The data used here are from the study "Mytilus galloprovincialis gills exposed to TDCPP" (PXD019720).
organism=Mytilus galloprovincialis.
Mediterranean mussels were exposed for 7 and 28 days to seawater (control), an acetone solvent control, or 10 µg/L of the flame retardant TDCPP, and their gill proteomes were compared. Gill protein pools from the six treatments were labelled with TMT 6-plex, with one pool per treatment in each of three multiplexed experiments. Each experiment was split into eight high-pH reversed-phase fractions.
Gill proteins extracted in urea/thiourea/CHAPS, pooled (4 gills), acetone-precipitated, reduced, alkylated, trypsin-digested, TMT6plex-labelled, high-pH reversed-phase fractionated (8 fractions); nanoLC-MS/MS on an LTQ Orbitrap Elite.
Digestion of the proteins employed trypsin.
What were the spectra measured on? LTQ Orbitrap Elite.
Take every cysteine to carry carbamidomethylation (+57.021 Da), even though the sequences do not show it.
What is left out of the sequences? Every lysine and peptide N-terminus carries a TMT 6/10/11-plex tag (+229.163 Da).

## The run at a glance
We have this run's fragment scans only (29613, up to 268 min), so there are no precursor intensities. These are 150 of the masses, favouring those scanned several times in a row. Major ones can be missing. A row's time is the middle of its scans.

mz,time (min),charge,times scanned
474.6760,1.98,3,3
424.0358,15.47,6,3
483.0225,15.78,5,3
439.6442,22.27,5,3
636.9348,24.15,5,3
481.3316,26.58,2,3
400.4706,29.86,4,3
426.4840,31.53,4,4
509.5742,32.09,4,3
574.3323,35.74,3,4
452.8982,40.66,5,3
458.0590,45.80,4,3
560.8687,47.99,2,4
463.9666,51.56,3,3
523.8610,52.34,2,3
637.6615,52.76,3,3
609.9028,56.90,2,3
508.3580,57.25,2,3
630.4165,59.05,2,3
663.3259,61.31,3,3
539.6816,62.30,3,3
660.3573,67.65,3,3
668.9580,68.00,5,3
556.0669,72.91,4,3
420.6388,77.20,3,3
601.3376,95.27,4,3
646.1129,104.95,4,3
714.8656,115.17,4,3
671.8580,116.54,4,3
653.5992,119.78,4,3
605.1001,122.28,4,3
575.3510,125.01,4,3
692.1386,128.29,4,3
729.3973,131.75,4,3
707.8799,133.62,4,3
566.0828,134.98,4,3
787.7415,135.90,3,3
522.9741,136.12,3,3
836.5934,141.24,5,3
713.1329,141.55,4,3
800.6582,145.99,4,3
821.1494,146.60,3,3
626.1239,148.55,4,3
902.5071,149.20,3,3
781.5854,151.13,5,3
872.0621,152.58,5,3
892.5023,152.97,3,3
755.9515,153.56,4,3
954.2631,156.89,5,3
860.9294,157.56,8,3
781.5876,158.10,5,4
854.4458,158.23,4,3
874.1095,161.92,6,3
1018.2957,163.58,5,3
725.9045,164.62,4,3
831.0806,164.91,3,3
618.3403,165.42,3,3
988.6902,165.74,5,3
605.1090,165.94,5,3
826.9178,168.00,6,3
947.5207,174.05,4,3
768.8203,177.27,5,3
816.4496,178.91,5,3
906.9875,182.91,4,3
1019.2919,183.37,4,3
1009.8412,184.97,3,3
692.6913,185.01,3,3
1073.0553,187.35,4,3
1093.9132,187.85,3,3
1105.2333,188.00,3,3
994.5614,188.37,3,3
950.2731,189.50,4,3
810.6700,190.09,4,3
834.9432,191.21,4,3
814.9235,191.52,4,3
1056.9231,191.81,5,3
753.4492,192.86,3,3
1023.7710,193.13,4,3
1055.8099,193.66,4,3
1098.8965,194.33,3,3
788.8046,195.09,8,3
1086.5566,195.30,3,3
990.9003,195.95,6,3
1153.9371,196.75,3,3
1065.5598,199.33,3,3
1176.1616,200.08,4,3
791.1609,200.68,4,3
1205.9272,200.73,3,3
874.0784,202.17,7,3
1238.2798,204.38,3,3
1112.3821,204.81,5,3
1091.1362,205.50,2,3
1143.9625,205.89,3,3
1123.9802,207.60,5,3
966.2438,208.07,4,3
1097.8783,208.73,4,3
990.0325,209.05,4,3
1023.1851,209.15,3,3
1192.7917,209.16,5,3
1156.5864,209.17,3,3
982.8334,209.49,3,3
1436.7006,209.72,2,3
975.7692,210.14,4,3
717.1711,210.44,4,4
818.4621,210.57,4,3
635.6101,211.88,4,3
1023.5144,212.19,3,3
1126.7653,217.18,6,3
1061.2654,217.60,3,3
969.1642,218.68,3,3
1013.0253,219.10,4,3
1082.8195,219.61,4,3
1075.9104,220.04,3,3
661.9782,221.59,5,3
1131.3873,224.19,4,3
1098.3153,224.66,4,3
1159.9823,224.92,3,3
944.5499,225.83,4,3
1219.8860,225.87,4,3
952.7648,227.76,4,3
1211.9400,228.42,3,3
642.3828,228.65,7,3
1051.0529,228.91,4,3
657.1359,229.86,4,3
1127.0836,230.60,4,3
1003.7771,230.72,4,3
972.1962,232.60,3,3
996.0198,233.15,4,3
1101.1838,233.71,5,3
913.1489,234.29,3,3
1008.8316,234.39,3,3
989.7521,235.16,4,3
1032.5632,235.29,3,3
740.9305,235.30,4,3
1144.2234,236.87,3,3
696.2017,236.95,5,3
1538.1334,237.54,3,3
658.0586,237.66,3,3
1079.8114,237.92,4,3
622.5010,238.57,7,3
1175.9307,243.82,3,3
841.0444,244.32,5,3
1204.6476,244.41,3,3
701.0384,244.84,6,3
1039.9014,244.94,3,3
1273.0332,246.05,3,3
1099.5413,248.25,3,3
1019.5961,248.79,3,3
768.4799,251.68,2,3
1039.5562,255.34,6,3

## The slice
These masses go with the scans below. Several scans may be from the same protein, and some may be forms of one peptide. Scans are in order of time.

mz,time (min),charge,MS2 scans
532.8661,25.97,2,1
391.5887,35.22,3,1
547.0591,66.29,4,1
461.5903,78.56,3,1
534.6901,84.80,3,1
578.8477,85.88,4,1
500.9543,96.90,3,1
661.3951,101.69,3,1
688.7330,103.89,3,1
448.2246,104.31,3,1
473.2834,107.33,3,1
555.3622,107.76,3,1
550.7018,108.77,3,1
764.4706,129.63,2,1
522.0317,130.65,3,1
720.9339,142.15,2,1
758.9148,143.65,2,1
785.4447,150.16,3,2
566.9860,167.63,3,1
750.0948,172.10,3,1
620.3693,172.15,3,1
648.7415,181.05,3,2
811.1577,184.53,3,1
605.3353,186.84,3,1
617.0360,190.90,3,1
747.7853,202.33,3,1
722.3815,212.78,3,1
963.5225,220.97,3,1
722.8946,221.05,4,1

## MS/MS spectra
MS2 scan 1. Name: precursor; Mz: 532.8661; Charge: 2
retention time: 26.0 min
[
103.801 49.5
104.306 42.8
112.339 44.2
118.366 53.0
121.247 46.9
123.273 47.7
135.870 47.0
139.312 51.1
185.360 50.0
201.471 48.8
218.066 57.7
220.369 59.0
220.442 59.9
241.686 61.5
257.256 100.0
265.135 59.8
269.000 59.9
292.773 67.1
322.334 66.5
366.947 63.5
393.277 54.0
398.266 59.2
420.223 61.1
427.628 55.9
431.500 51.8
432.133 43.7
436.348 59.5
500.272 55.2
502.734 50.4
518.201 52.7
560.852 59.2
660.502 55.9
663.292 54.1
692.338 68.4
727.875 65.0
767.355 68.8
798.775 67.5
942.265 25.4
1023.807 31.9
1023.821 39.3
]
Top candidate: unassigned

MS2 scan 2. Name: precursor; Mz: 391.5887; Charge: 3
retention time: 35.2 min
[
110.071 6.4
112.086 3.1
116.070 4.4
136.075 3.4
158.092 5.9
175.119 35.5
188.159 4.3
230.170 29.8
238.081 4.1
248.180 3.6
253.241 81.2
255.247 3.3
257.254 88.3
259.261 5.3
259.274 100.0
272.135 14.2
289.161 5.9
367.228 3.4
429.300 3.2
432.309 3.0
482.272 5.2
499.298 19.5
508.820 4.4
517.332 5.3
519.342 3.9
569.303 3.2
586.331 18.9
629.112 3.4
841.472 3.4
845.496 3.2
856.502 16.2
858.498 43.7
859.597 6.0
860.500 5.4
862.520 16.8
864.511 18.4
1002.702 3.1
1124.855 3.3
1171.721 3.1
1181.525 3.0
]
Top candidate: KTVPGGR (confidence 55%)
Protein: C-type lectin domain-containing protein (MGAL_10B077015, A0A8B6FU86), if the peptide is right
Marked peaks:
175.119 y1
289.161 y3
586.331 y6
158.092 y1-NH3
272.135 y3-NH3
569.303 y6-NH3
112.086 imm R-NH3
230.170 cleaved tag

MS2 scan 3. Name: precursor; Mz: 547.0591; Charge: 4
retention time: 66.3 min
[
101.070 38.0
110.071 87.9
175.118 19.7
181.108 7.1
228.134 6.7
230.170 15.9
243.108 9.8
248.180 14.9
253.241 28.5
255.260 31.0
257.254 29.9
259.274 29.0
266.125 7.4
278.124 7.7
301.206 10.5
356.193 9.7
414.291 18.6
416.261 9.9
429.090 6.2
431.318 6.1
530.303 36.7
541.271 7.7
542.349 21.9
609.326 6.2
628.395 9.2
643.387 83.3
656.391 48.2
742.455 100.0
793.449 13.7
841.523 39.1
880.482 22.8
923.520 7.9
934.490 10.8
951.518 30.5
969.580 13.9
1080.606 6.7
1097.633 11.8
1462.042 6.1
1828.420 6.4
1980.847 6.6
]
Top candidate: ALQNHSAHQQVVLNQLR (confidence 99%)
Protein: Golgin subfamily B member 1 (MGAL_10B045670, A0A8B6HSS0)
Marked peaks:
175.118 y1
416.261 y3
530.303 y4
643.387 y5
742.455 y6
841.523 y7
969.580 y8
1097.633 y9
301.206 b1
414.291 b2
542.349 b3
656.391 b4
793.449 b5
880.482 b6
951.518 b7
1080.606 y9-NH3
934.490 b7-NH3
628.395 a4
923.520 a7
228.134 QV internal
243.108 QN internal
266.125 HQ internal
356.193 LQN internal
101.070 imm Q
110.071 imm H
230.170 cleaved tag

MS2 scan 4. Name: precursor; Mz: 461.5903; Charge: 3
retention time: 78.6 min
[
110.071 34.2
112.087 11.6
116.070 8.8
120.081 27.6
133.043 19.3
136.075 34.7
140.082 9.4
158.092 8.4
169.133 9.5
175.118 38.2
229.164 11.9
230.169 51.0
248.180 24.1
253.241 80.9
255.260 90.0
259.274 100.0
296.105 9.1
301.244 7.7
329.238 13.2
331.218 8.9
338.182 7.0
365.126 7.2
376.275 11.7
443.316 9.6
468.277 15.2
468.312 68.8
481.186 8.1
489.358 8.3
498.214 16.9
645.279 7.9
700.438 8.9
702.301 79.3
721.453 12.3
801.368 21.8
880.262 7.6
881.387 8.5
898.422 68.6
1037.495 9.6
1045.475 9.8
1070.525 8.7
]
Top candidate: VRPVGFCYR (confidence 99%)
Protein: Uncharacterized protein (MGAL_10B023024, A0A8B6ET01)
Marked peaks:
175.118 y1
338.182 y2
498.214 y3
645.279 y4
702.301 y5
801.368 y6
898.422 y7
329.238 b1
158.092 y1-NH3
481.186 y3-NH3
881.387 y7-NH3
1037.495 y8-NH3
468.312 b2-NH3
721.453 b5-NH3
301.244 a1
365.126 GFC internal
112.087 imm R-NH3
120.081 imm F
133.043 imm C(cam)
136.075 imm Y
230.169 cleaved tag

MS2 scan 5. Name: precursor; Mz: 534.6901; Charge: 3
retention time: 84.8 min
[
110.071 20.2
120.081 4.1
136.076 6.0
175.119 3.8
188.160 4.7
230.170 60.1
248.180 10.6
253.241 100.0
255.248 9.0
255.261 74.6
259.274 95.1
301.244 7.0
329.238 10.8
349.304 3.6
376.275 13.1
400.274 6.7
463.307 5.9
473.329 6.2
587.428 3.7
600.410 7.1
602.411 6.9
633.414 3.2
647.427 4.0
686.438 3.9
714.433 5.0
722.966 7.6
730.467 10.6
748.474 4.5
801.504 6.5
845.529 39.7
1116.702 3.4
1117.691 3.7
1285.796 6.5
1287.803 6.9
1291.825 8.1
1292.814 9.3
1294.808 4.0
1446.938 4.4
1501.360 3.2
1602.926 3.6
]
Top candidate: VAKPTLASK (confidence 99%)
Protein: Uncharacterized protein (MGAL_10B040526, A0A8B6BPH5)
Marked peaks:
376.275 y1
463.307 y2
647.427 y4
748.474 y5
845.529 y6
329.238 b1
400.274 b2
730.467 y5-H2O
301.244 a1
230.170 cleaved tag

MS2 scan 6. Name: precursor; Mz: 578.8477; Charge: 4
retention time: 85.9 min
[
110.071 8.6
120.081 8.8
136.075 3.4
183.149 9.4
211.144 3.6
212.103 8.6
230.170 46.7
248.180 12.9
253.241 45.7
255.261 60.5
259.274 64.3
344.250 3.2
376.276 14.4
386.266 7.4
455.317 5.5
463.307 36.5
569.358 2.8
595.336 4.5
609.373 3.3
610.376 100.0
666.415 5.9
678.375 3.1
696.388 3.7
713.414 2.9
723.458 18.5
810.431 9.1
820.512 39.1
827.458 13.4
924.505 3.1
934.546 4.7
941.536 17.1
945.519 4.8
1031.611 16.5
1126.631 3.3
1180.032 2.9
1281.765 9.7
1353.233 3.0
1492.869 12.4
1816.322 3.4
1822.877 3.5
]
Top candidate: RPETNPKPNPIFSK (confidence 99%)
Protein: Uncharacterized protein (MGAL_10B050925, A0A8B6GEA2)
Marked peaks:
376.276 y1
463.307 y2
610.376 y3
723.458 y4
820.512 y5
934.546 y6
1031.611 y7
386.266 b1
713.414 b4
827.458 b5
924.505 b6
1281.765 b7
1492.869 b9
595.336 b3-NH3
696.388 b4-NH3
810.431 b5-NH3
183.149 PI-CO internal
211.144 PI internal
212.103 NP internal
455.317 PK internal
569.358 NPK internal
666.415 NPKP internal
120.081 imm F
230.170 cleaved tag

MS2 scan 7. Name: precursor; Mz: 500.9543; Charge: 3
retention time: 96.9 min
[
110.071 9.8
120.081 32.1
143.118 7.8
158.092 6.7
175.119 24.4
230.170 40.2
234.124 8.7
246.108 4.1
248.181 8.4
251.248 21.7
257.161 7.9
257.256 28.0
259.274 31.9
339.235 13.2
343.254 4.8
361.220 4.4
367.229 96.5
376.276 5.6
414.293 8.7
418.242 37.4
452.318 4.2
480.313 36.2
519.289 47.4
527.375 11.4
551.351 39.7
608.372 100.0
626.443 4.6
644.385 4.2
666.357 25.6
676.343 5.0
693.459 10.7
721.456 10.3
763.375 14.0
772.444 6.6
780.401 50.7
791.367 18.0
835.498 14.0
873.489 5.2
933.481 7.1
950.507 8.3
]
Top candidate: HLAGINFTGSVR (confidence 99%)
Protein: Multifunctional fusion protein (MGAL_10B087432, A0A8B6HF71)
Marked peaks:
175.119 y1
361.220 y3
418.242 y4
519.289 y5
666.357 y6
780.401 y7
950.507 y9
367.229 b1
480.313 b2
551.351 b3
608.372 b4
721.456 b5
835.498 b6
158.092 y1-NH3
257.161 y2-NH3
763.375 y7-NH3
933.481 y9-NH3
339.235 a1
452.318 a2
693.459 a5
246.108 TGS internal
110.071 imm H
120.081 imm F
230.170 cleaved tag

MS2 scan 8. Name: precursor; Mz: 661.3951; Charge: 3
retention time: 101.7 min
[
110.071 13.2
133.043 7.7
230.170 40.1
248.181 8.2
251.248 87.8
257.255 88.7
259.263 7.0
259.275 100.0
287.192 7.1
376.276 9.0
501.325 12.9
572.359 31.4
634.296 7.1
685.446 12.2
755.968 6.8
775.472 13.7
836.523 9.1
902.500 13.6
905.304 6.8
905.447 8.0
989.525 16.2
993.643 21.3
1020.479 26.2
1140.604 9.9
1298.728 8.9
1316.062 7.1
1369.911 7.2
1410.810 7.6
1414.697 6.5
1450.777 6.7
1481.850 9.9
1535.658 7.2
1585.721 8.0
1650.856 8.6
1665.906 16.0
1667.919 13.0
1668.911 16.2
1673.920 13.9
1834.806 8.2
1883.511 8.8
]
Top candidate: GTLALGCSPYKK (confidence 99%)
Protein: Secretory phospholipase A2 (MGAL_10B071357, A0A8B6EPW7)
Marked peaks:
376.276 y1
993.643 y4
1410.810 y8
1481.850 y9
287.192 b1
501.325 b3
572.359 b4
685.446 b5
902.500 b7
989.525 b8
133.043 imm C(cam)
230.170 cleaved tag

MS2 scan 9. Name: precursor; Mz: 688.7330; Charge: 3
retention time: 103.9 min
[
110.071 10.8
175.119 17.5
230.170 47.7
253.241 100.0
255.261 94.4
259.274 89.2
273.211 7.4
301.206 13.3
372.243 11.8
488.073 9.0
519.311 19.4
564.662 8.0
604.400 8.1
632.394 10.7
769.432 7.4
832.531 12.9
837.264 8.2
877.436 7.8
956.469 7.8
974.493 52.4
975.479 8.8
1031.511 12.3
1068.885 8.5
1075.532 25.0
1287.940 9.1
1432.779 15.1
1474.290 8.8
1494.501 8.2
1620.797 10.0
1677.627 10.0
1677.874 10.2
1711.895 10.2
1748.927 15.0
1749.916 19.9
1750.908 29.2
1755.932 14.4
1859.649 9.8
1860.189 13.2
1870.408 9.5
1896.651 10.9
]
Top candidate: AAFIKTPTGETLSNR (confidence 99%)
Protein: Radial spoke head protein 9 homolog (MGAL_10B012726, A0A8B6GLW0)
Marked peaks:
175.119 y1
877.436 y8
974.493 y9
1075.532 y10
1432.779 y11
301.206 b1
372.243 b2
519.311 b3
632.394 b4
956.469 y9-H2O
273.211 a1
604.400 a4
230.170 cleaved tag

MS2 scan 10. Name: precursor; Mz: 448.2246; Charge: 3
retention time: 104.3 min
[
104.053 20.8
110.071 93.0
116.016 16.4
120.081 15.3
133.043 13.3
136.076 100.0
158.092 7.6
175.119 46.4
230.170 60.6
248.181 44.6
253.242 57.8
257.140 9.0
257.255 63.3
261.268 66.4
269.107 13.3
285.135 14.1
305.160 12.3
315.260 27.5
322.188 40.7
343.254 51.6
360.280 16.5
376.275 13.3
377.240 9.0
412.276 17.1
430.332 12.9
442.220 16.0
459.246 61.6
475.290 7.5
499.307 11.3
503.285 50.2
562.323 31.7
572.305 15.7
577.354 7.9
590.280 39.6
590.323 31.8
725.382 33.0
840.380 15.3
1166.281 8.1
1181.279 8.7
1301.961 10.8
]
Top candidate: LCSYMHFR (confidence 99%)
Protein: Radial spoke head protein 9 homolog (MGAL_10B012726, A0A8B6GLW0)
Marked peaks:
175.119 y1
322.188 y2
459.246 y3
840.380 y6
343.254 b1
503.285 b2
590.323 b3
158.092 y1-NH3
305.160 y2-NH3
572.305 b3-H2O
315.260 a1
475.290 a2
562.323 a3
442.220 prec-H2O 3+
257.140 HF-CO internal
269.107 MH internal
285.135 HF internal
104.053 imm M
110.071 imm H
120.081 imm F
133.043 imm C(cam)
136.076 imm Y
230.170 cleaved tag

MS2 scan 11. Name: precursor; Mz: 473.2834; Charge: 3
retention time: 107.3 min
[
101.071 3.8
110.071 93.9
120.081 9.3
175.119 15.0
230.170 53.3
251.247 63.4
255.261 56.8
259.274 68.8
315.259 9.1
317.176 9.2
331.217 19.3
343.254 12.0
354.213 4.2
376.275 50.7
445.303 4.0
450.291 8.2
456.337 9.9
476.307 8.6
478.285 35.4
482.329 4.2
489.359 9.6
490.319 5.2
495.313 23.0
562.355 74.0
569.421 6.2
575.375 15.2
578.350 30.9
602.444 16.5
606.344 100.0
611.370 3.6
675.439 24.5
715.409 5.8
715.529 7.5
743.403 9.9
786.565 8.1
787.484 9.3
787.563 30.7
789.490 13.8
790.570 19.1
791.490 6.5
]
Top candidate: TFQHLWK (confidence 99%)
Protein: Multifunctional fusion protein (MGAL_10B087432, A0A8B6HF71)
Marked peaks:
376.275 y1
562.355 y2
675.439 y3
331.217 b1
478.285 b2
606.344 b3
743.403 b4
450.291 a2
578.350 a3
715.409 a4
101.071 imm Q
110.071 imm H
120.081 imm F
230.170 cleaved tag

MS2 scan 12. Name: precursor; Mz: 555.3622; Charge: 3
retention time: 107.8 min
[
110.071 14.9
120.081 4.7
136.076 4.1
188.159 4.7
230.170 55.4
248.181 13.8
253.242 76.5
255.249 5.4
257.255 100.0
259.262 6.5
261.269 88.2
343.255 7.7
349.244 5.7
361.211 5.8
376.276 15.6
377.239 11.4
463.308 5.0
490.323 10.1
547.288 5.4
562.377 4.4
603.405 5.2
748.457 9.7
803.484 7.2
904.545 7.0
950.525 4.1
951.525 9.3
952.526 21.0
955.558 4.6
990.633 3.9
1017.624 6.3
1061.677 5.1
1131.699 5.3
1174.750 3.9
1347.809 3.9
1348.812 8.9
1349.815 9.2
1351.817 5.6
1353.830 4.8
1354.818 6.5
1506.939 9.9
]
Top candidate: FILAEQKK (confidence 90%)
Protein: fructose-bisphosphatase (MGAL_10B059174, A0A8B6FY69)
Marked peaks:
376.276 y1
990.633 y4
1061.677 y5
1174.750 y6
377.239 b1
490.323 b2
603.405 b3
803.484 b5
349.244 a1
120.081 imm F
230.170 cleaved tag

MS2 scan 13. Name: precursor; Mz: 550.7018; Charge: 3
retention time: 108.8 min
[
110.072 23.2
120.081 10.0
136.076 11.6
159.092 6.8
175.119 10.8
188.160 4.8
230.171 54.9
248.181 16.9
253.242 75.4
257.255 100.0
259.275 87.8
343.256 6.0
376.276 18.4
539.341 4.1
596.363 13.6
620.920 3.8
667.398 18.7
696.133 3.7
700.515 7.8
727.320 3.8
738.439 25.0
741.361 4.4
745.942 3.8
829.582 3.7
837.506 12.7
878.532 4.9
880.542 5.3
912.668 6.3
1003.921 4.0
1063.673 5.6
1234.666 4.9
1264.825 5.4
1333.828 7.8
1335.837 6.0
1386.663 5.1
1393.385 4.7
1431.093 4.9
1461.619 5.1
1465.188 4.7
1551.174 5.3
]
Top candidate: KLLVAAGYK (confidence 99%)
Protein: Aspartyl aminopeptidase (MGAL_10B022580, A0A8B6CUP0)
Marked peaks:
376.276 y1
539.341 y2
596.363 y3
667.398 y4
738.439 y5
837.506 y6
1063.673 y8
700.515 b2
912.668 b4
136.076 imm Y
230.171 cleaved tag

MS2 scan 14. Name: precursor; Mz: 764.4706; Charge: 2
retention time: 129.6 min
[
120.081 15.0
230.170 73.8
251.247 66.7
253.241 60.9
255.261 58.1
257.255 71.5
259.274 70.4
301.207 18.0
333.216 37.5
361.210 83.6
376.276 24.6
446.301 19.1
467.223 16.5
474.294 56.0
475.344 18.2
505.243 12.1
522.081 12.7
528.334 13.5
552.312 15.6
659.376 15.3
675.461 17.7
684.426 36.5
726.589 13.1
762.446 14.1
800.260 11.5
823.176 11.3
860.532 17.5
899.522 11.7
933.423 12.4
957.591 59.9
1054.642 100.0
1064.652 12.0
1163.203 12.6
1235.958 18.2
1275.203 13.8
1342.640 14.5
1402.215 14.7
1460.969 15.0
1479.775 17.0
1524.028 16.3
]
Top candidate: MIPPNASLVK (confidence 99%)
Protein: Dynein light intermediate chain, axonemal (MGAL_10B056931, A0A8B6HSL7)
Marked peaks:
376.276 y1
475.344 y2
675.461 y4
860.532 y6
957.591 y7
1054.642 y8
361.210 b1
474.294 b2
333.216 a1
446.301 a2
467.223 PPNAS internal
230.170 cleaved tag

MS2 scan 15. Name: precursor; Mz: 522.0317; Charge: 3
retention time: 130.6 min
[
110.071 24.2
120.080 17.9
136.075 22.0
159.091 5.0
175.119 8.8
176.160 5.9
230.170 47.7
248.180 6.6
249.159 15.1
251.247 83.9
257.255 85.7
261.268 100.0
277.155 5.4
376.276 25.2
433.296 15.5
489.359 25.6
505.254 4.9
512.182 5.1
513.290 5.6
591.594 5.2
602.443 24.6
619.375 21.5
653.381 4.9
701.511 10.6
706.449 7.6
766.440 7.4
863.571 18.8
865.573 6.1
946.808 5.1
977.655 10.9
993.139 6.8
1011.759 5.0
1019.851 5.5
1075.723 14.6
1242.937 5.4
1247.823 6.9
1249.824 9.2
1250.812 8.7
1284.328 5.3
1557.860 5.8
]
Top candidate: KLYVLLK (confidence 98%)
Protein: protein disulfide-isomerase (MGAL_10B043772, A0A8B6FXU3)
Marked peaks:
376.276 y1
489.359 y2
602.443 y3
701.511 y4
977.655 y6
863.571 b3
1075.723 b5
136.075 imm Y
230.170 cleaved tag

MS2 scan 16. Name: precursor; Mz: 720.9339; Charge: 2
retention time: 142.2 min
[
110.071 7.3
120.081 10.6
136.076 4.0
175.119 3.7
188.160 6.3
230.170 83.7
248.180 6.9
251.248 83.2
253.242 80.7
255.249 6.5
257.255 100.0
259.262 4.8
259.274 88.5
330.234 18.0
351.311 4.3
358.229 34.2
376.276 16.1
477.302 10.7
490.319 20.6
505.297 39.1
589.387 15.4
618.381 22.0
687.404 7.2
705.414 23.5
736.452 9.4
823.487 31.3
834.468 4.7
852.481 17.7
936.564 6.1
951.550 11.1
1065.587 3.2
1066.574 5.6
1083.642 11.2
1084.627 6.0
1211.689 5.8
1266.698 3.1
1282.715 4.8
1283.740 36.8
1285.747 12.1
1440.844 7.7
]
Top candidate: QFISFVNK (confidence 99%)
Protein: Aspartyl aminopeptidase (MGAL_10B022580, A0A8B6CUP0)
Marked peaks:
376.276 y1
490.319 y2
589.387 y3
736.452 y4
823.487 y5
936.564 y6
1083.642 y7
358.229 b1
505.297 b2
618.381 b3
705.414 b4
852.481 b5
951.550 b6
1065.587 b7
687.404 b4-H2O
834.468 b5-H2O
330.234 a1
477.302 a2
120.081 imm F
230.170 cleaved tag

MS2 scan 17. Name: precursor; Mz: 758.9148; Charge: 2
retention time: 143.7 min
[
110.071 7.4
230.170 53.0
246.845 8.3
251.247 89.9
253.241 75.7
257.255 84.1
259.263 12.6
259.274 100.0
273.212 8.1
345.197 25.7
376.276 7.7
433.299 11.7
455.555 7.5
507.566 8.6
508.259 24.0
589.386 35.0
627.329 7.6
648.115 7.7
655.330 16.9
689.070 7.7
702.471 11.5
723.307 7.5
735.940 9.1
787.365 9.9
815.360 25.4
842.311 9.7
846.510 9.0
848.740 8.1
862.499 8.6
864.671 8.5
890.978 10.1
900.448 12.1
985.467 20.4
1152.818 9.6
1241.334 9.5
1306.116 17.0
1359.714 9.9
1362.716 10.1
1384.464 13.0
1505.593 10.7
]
Top candidate: DYFCIGVGK (confidence 99%)
Protein: Uncharacterized protein (MGAL_10B061575, A0A8B6EA84)
Marked peaks:
376.276 y1
433.299 y2
589.386 y4
702.471 y5
862.499 y6
345.197 b1
508.259 b2
655.330 b3
815.360 b4
985.467 b6
627.329 a3
787.365 a4
230.170 cleaved tag

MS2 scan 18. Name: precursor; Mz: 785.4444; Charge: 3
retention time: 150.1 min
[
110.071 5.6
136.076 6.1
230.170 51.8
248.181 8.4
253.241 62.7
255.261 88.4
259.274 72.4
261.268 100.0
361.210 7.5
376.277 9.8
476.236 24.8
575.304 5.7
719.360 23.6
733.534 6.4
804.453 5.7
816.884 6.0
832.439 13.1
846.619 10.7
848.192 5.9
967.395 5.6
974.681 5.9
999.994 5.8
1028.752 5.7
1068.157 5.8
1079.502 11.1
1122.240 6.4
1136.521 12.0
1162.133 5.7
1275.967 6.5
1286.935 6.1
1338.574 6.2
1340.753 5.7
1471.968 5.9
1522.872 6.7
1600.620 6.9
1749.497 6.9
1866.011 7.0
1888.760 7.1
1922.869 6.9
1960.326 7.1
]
Top candidate: MDVGSLSCGPFQIKK (confidence 99%)
Protein: lysozyme (MGAL_10B079297, A0A8B6D5E9)
Marked peaks:
376.277 y1
733.534 y2
846.619 y3
974.681 y4
1522.872 y9
361.210 b1
476.236 b2
575.304 b3
719.360 b5
832.439 b6
1079.502 b8
1136.521 b9
230.170 cleaved tag

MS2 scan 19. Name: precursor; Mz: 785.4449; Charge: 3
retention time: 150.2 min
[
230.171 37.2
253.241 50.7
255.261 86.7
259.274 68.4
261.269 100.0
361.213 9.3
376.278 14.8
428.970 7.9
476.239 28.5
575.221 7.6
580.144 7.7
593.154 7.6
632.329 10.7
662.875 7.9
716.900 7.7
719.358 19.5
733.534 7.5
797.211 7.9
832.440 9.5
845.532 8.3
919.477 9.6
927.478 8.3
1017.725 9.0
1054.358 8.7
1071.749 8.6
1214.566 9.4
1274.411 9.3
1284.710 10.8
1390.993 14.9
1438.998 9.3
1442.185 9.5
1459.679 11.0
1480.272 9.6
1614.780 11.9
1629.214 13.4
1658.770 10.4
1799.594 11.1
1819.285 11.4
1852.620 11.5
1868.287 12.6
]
Same precursor as scan 18 and at about the same time. Recurring here: scan 18's b1, b2, b5, b6, y1 and y2.
Top candidate: MDVGSLSCGPFQIKK (confidence 99%)
Protein: lysozyme (MGAL_10B079297, A0A8B6D5E9)
Marked peaks:
376.278 y1
733.534 y2
361.213 b1
476.239 b2
632.329 b4
719.358 b5
832.440 b6
919.477 b7
230.171 cleaved tag

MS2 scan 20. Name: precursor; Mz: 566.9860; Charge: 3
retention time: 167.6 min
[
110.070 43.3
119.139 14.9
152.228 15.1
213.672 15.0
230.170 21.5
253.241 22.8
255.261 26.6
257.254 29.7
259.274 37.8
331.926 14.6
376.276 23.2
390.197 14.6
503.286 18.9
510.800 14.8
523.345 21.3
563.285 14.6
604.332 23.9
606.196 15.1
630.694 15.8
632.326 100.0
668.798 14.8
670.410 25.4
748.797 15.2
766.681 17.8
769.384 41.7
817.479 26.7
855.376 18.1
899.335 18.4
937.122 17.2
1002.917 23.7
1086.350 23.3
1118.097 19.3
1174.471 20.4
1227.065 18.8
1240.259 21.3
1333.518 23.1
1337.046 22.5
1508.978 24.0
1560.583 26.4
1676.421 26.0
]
Top candidate: CLEHLFFFK (confidence 99%)
Protein: Retinoid X receptor alpha (MGAL_10B092503, A0A8B6BRQ6)
Marked peaks:
376.276 y1
523.345 y2
670.410 y3
817.479 y4
390.197 b1
503.286 b2
632.326 b3
769.384 b4
604.332 a3
110.070 imm H
230.170 cleaved tag

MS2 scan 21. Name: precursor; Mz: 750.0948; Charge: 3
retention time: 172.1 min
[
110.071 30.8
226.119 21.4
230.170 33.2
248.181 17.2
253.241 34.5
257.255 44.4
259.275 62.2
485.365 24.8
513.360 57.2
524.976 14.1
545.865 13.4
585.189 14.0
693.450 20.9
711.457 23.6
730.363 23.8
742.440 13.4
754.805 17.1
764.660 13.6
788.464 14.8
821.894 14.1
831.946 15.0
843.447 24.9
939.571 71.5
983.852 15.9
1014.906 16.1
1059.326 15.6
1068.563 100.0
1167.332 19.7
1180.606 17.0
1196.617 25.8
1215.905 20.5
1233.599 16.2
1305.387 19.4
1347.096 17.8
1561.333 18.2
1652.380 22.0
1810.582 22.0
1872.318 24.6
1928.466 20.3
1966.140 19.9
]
Top candidate: LGIPTIDIGAPQLSMHSIR (confidence 90%)
Protein: Aspartyl aminopeptidase (MGAL_10B022580, A0A8B6CUP0)
Marked peaks:
730.363 y6
843.447 y7
1068.563 y9
1196.617 y11
513.360 b3
711.457 b5
939.571 b7
693.450 b5-H2O
485.365 a3
226.119 GAP internal
110.071 imm H
230.170 cleaved tag

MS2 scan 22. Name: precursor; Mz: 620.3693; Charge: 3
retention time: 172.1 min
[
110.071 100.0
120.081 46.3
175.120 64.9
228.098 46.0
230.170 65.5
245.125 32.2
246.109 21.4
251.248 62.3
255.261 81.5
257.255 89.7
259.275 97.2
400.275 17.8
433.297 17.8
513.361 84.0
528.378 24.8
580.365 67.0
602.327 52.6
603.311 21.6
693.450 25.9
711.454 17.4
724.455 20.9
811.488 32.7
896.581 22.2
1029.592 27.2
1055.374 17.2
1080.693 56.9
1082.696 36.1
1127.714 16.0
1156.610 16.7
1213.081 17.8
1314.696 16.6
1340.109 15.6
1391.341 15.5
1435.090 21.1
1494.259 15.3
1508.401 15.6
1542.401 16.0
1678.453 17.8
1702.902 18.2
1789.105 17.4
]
Top candidate: GIIPNSFAHIFGK (confidence 99%)
Protein: Kinesin-like protein (MGAL_10B024653, A0A8B6BFX3)
Marked peaks:
433.297 y2
580.365 y3
693.450 y4
400.275 b2
513.361 b3
724.455 b5
811.488 b6
1029.592 b8
110.071 imm H
120.081 imm F
230.170 cleaved tag

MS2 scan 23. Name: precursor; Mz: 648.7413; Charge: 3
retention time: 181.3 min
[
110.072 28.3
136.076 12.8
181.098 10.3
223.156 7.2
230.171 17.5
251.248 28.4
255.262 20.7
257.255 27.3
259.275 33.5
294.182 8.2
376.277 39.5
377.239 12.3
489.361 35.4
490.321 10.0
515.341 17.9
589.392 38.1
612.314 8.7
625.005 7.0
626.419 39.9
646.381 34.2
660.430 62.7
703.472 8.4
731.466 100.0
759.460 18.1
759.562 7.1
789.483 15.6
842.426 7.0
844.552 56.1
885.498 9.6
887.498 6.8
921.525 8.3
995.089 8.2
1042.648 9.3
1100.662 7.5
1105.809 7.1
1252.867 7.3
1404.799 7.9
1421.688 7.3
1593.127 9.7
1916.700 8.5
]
Top candidate: FLVAALPTIYHIK (confidence 99%)
Protein: Thioredoxin domain-containing protein (MGAL_10B034543, A0A8B6HDX1)
Marked peaks:
376.277 y1
489.361 y2
626.419 y3
789.483 y4
1100.662 y7
377.239 b1
490.321 b2
589.392 b3
660.430 b4
731.466 b5
844.552 b6
1042.648 b8
703.472 a5
612.314 PTIYH internal
110.072 imm H
136.076 imm Y
230.171 cleaved tag

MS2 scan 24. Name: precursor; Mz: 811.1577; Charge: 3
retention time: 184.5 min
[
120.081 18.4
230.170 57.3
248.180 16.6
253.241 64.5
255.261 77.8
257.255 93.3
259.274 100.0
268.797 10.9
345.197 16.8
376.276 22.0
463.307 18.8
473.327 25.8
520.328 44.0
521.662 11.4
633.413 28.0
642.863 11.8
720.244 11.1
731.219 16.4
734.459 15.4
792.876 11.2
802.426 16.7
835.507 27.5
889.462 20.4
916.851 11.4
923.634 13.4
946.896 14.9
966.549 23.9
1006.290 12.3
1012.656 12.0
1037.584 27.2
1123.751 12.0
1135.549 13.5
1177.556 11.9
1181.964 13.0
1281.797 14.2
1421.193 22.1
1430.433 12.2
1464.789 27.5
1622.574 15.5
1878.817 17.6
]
Top candidate: NKEPLIQLAMTTLGSK (confidence 99%)
Protein: T-complex protein 1 subunit epsilon (MGAL_10B076912, A0A8B6BGH3)
Marked peaks:
376.276 y1
463.307 y2
520.328 y3
633.413 y4
734.459 y5
835.507 y6
966.549 y7
1037.584 y8
1281.797 b7
230.170 cleaved tag

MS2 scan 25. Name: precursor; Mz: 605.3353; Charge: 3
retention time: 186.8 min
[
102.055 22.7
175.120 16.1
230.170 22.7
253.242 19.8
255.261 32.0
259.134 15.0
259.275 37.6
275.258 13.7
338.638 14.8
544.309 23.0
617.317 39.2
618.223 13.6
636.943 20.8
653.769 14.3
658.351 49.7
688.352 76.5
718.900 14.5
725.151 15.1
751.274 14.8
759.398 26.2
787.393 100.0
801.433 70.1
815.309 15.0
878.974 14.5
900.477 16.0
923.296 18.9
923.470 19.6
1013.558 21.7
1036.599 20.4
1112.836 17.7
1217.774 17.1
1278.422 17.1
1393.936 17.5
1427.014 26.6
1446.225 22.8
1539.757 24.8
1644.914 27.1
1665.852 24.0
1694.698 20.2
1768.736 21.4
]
Top candidate: AGWNELLIAAFSHR (confidence 99%)
Protein: Retinoid X receptor alpha (MGAL_10B092503, A0A8B6BRQ6)
Marked peaks:
175.120 y1
617.317 y5
688.352 y6
801.433 y7
544.309 b3
658.351 b4
787.393 b5
900.477 b6
1013.558 b7
759.398 a5
102.055 imm E
230.170 cleaved tag

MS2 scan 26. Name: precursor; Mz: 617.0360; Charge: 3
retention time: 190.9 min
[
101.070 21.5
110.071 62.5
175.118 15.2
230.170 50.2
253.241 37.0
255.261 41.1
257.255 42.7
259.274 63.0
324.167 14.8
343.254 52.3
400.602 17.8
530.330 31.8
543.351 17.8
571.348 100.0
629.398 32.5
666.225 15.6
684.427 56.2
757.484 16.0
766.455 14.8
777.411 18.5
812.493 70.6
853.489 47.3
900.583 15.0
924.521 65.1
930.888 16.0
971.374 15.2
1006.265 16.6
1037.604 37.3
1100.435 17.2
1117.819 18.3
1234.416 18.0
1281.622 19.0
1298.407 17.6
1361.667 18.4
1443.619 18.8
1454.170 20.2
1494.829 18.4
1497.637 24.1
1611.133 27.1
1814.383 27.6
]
Top candidate: LPMLQLASHVILER (confidence 99%)
Protein: TIR domain-containing protein (MGAL_10B013176, A0A8B6DNE6)
Marked peaks:
175.118 y1
530.330 y4
629.398 y5
766.455 y6
853.489 y7
924.521 y8
1037.604 y9
343.254 b1
571.348 b3
684.427 b4
812.493 b5
543.351 a3
324.167 SHV internal
101.070 imm Q
110.071 imm H
230.170 cleaved tag

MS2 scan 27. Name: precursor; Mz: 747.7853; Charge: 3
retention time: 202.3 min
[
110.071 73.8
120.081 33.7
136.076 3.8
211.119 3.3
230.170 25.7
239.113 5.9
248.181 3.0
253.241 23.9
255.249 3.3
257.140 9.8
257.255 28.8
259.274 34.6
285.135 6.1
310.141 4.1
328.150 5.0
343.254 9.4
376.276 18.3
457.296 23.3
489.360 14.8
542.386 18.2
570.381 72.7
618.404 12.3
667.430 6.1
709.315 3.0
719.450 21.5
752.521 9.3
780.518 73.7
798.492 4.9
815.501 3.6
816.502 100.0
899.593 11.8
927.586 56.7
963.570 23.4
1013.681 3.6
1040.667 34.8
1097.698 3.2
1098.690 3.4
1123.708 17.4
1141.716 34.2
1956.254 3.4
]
Top candidate: INLPIFLTHFPTEIK (confidence 99%)
Protein: asparagine--tRNA ligase (MGAL_10B090850, A0A8B6FKR8)
Marked peaks:
376.276 y1
489.360 y2
618.404 y3
719.450 y4
816.502 y5
963.570 y6
343.254 b1
457.296 b2
570.381 b3
667.430 b4
780.518 b5
927.586 b6
1040.667 b7
1141.716 b8
798.492 y5-H2O
1123.708 b8-H2O
542.386 a3
752.521 a5
899.593 a6
211.119 TH-CO internal
239.113 TH internal
257.140 HF-CO internal
285.135 HF internal
310.141 PTE-H2O internal
328.150 PTE internal
110.071 imm H
120.081 imm F
230.170 cleaved tag

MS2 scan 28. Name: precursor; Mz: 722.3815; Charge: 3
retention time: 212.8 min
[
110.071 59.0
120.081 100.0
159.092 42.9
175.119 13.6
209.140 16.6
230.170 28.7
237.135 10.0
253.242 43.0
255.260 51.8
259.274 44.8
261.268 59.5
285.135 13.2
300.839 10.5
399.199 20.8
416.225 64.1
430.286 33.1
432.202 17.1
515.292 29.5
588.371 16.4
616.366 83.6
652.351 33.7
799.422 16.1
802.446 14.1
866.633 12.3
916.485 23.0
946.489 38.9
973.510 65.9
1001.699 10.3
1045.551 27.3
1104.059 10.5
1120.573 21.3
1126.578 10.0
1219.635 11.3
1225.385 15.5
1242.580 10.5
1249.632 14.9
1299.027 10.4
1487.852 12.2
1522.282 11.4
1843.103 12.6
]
Top candidate: SLWWNGFVFFHVPGSR (confidence 99%)
Protein: Radial spoke head protein 9 homolog (MGAL_10B012726, A0A8B6GLW0)
Marked peaks:
175.119 y1
416.225 y4
515.292 y5
652.351 y6
799.422 y7
946.489 y8
1045.551 y9
1249.632 y11
430.286 b2
616.366 b3
802.446 b4
916.485 b5
973.510 b6
1120.573 b7
1219.635 b8
399.199 y4-NH3
588.371 a3
209.140 HV-CO internal
237.135 HV internal
285.135 FH internal
432.202 FFH internal
110.071 imm H
120.081 imm F
159.092 imm W
230.170 cleaved tag

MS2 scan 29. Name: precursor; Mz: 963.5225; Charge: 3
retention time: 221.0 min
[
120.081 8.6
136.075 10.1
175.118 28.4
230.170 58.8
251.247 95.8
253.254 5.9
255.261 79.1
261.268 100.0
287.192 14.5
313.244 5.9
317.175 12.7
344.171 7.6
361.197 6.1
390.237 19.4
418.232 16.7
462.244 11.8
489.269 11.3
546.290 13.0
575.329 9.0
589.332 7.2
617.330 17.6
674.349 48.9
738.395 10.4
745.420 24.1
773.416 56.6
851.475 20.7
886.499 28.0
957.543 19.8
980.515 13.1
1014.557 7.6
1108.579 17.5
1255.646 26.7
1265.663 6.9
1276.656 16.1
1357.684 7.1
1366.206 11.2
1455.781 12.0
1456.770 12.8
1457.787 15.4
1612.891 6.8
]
Top candidate: GMAGAGVLAGFDKFQELYITWR (confidence 99%)
Protein: ADP/ATP translocase (MGAL_10B012675, A0A8B6GV47)
Marked peaks:
175.118 y1
361.197 y2
462.244 y3
575.329 y4
738.395 y5
851.475 y6
980.515 y7
1108.579 y8
1255.646 y9
1612.891 y10
287.192 b1
418.232 b2
489.269 b3
546.290 b4
617.330 b5
674.349 b6
773.416 b7
886.499 b8
957.543 b9
1014.557 b10
1276.656 b12
344.171 y2-NH3
390.237 a2
589.332 a5
745.420 a7
120.081 imm F
136.075 imm Y
230.170 cleaved tag

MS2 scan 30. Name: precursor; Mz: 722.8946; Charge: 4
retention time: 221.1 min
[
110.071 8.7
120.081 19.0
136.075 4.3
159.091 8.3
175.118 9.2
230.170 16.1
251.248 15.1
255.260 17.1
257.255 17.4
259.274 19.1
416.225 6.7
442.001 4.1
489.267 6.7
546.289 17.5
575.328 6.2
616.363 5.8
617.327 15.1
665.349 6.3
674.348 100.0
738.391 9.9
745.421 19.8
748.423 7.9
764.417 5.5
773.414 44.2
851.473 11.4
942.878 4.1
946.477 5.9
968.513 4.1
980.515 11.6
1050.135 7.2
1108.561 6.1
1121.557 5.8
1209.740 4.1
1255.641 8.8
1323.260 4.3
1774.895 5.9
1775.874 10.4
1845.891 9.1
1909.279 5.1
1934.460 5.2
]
The same neutral mass as scan 29, at another charge and at about the same time. The peaks in common include that scan's b6, b7, y1, y4, y5, y6, y7 and y9.
Top candidate: GMAGAGVLAGFDKFQELYITWR (confidence 99%)
Protein: ADP/ATP translocase (MGAL_10B012675, A0A8B6GV47)
Marked peaks:
175.118 y1
575.328 y4
738.391 y5
851.473 y6
980.515 y7
1255.641 y9
489.267 b3
546.289 b4
617.327 b5
674.348 b6
773.414 b7
745.421 a7
120.081 imm F
136.075 imm Y
159.091 imm W
230.170 cleaved tag

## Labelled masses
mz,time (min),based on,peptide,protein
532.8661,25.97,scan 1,unknown,-
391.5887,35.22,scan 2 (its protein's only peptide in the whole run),KTVPGGR (uncertain),"C-type lectin domain-containing protein (A0A8B6FU86), if the peptide is right (rests on one peptide)"
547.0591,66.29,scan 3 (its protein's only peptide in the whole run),ALQNHSAHQQVVLNQLR,Golgin subfamily B member 1 (A0A8B6HSS0) (rests on one peptide)
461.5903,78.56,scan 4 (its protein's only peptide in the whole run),VRPVGFCYR,Uncharacterized protein (A0A8B6ET01) (rests on one peptide)
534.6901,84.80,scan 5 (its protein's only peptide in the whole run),VAKPTLASK,Uncharacterized protein (A0A8B6BPH5) (rests on one peptide)
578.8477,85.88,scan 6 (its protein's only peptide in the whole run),RPETNPKPNPIFSK,Uncharacterized protein (A0A8B6GEA2) (rests on one peptide)
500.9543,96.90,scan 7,HLAGINFTGSVR,Multifunctional fusion protein (A0A8B6HF71)
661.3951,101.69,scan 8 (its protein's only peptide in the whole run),GTLALGCSPYKK,Secretory phospholipase A2 (A0A8B6EPW7) (rests on one peptide)
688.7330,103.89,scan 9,AAFIKTPTGETLSNR,Radial spoke head protein 9 homolog (A0A8B6GLW0)
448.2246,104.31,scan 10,LCSYMHFR,Radial spoke head protein 9 homolog (A0A8B6GLW0)
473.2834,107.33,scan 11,TFQHLWK,Multifunctional fusion protein (A0A8B6HF71)
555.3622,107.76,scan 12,FILAEQKK,fructose-bisphosphatase (A0A8B6FY69)
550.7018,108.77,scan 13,KLLVAAGYK,Aspartyl aminopeptidase (A0A8B6CUP0)
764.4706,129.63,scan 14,MIPPNASLVK,"Dynein light intermediate chain, axonemal (A0A8B6HSL7)"
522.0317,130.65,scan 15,KLYVLLK,protein disulfide-isomerase (A0A8B6FXU3)
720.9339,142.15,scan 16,QFISFVNK,Aspartyl aminopeptidase (A0A8B6CUP0)
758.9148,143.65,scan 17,DYFCIGVGK,Uncharacterized protein (A0A8B6EA84)
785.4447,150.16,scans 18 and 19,MDVGSLSCGPFQIKK,lysozyme (A0A8B6D5E9)
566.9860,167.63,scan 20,CLEHLFFFK,Retinoid X receptor alpha (A0A8B6BRQ6)
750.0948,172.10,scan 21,LGIPTIDIGAPQLSMHSIR,Aspartyl aminopeptidase (A0A8B6CUP0)
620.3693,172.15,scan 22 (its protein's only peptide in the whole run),GIIPNSFAHIFGK,Kinesin-like protein (A0A8B6BFX3) (rests on one peptide)
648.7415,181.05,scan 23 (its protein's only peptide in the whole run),FLVAALPTIYHIK,Thioredoxin domain-containing protein (A0A8B6HDX1) (rests on one peptide)
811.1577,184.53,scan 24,NKEPLIQLAMTTLGSK,T-complex protein 1 subunit epsilon (A0A8B6BGH3)
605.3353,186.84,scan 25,AGWNELLIAAFSHR,Retinoid X receptor alpha (A0A8B6BRQ6)
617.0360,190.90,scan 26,LPMLQLASHVILER,TIR domain-containing protein (A0A8B6DNE6)
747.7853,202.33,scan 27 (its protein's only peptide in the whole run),INLPIFLTHFPTEIK,asparagine--tRNA ligase (A0A8B6FKR8) (rests on one peptide)
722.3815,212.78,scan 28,SLWWNGFVFFHVPGSR,Radial spoke head protein 9 homolog (A0A8B6GLW0)
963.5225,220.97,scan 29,GMAGAGVLAGFDKFQELYITWR,ADP/ATP translocase (A0A8B6GV47)
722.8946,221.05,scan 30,GMAGAGVLAGFDKFQELYITWR,ADP/ATP translocase (A0A8B6GV47)

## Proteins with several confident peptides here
- Scans 7 and 11: 2 peptides of Multifunctional fusion protein (MGAL_10B087432, A0A8B6HF71). These scans cover residues 286-304 of its 557 residues.
- Scans 9, 10 and 28: 3 peptides of Radial spoke head protein 9 homolog (MGAL_10B012726, A0A8B6GLW0). These scans cover residues 199-213, 226-233 and 283-298 of its 318 residues.
- Scans 13, 16 and 21: 3 peptides of Aspartyl aminopeptidase (MGAL_10B022580, A0A8B6CUP0). These scans cover residues 24-31, 44-52 and 427-445 of its 476 residues.
- Scans 20 and 25: 2 peptides of Retinoid X receptor alpha (MGAL_10B092503, A0A8B6BRQ6). These scans cover residues 282-295 and 411-419 of its 440 residues.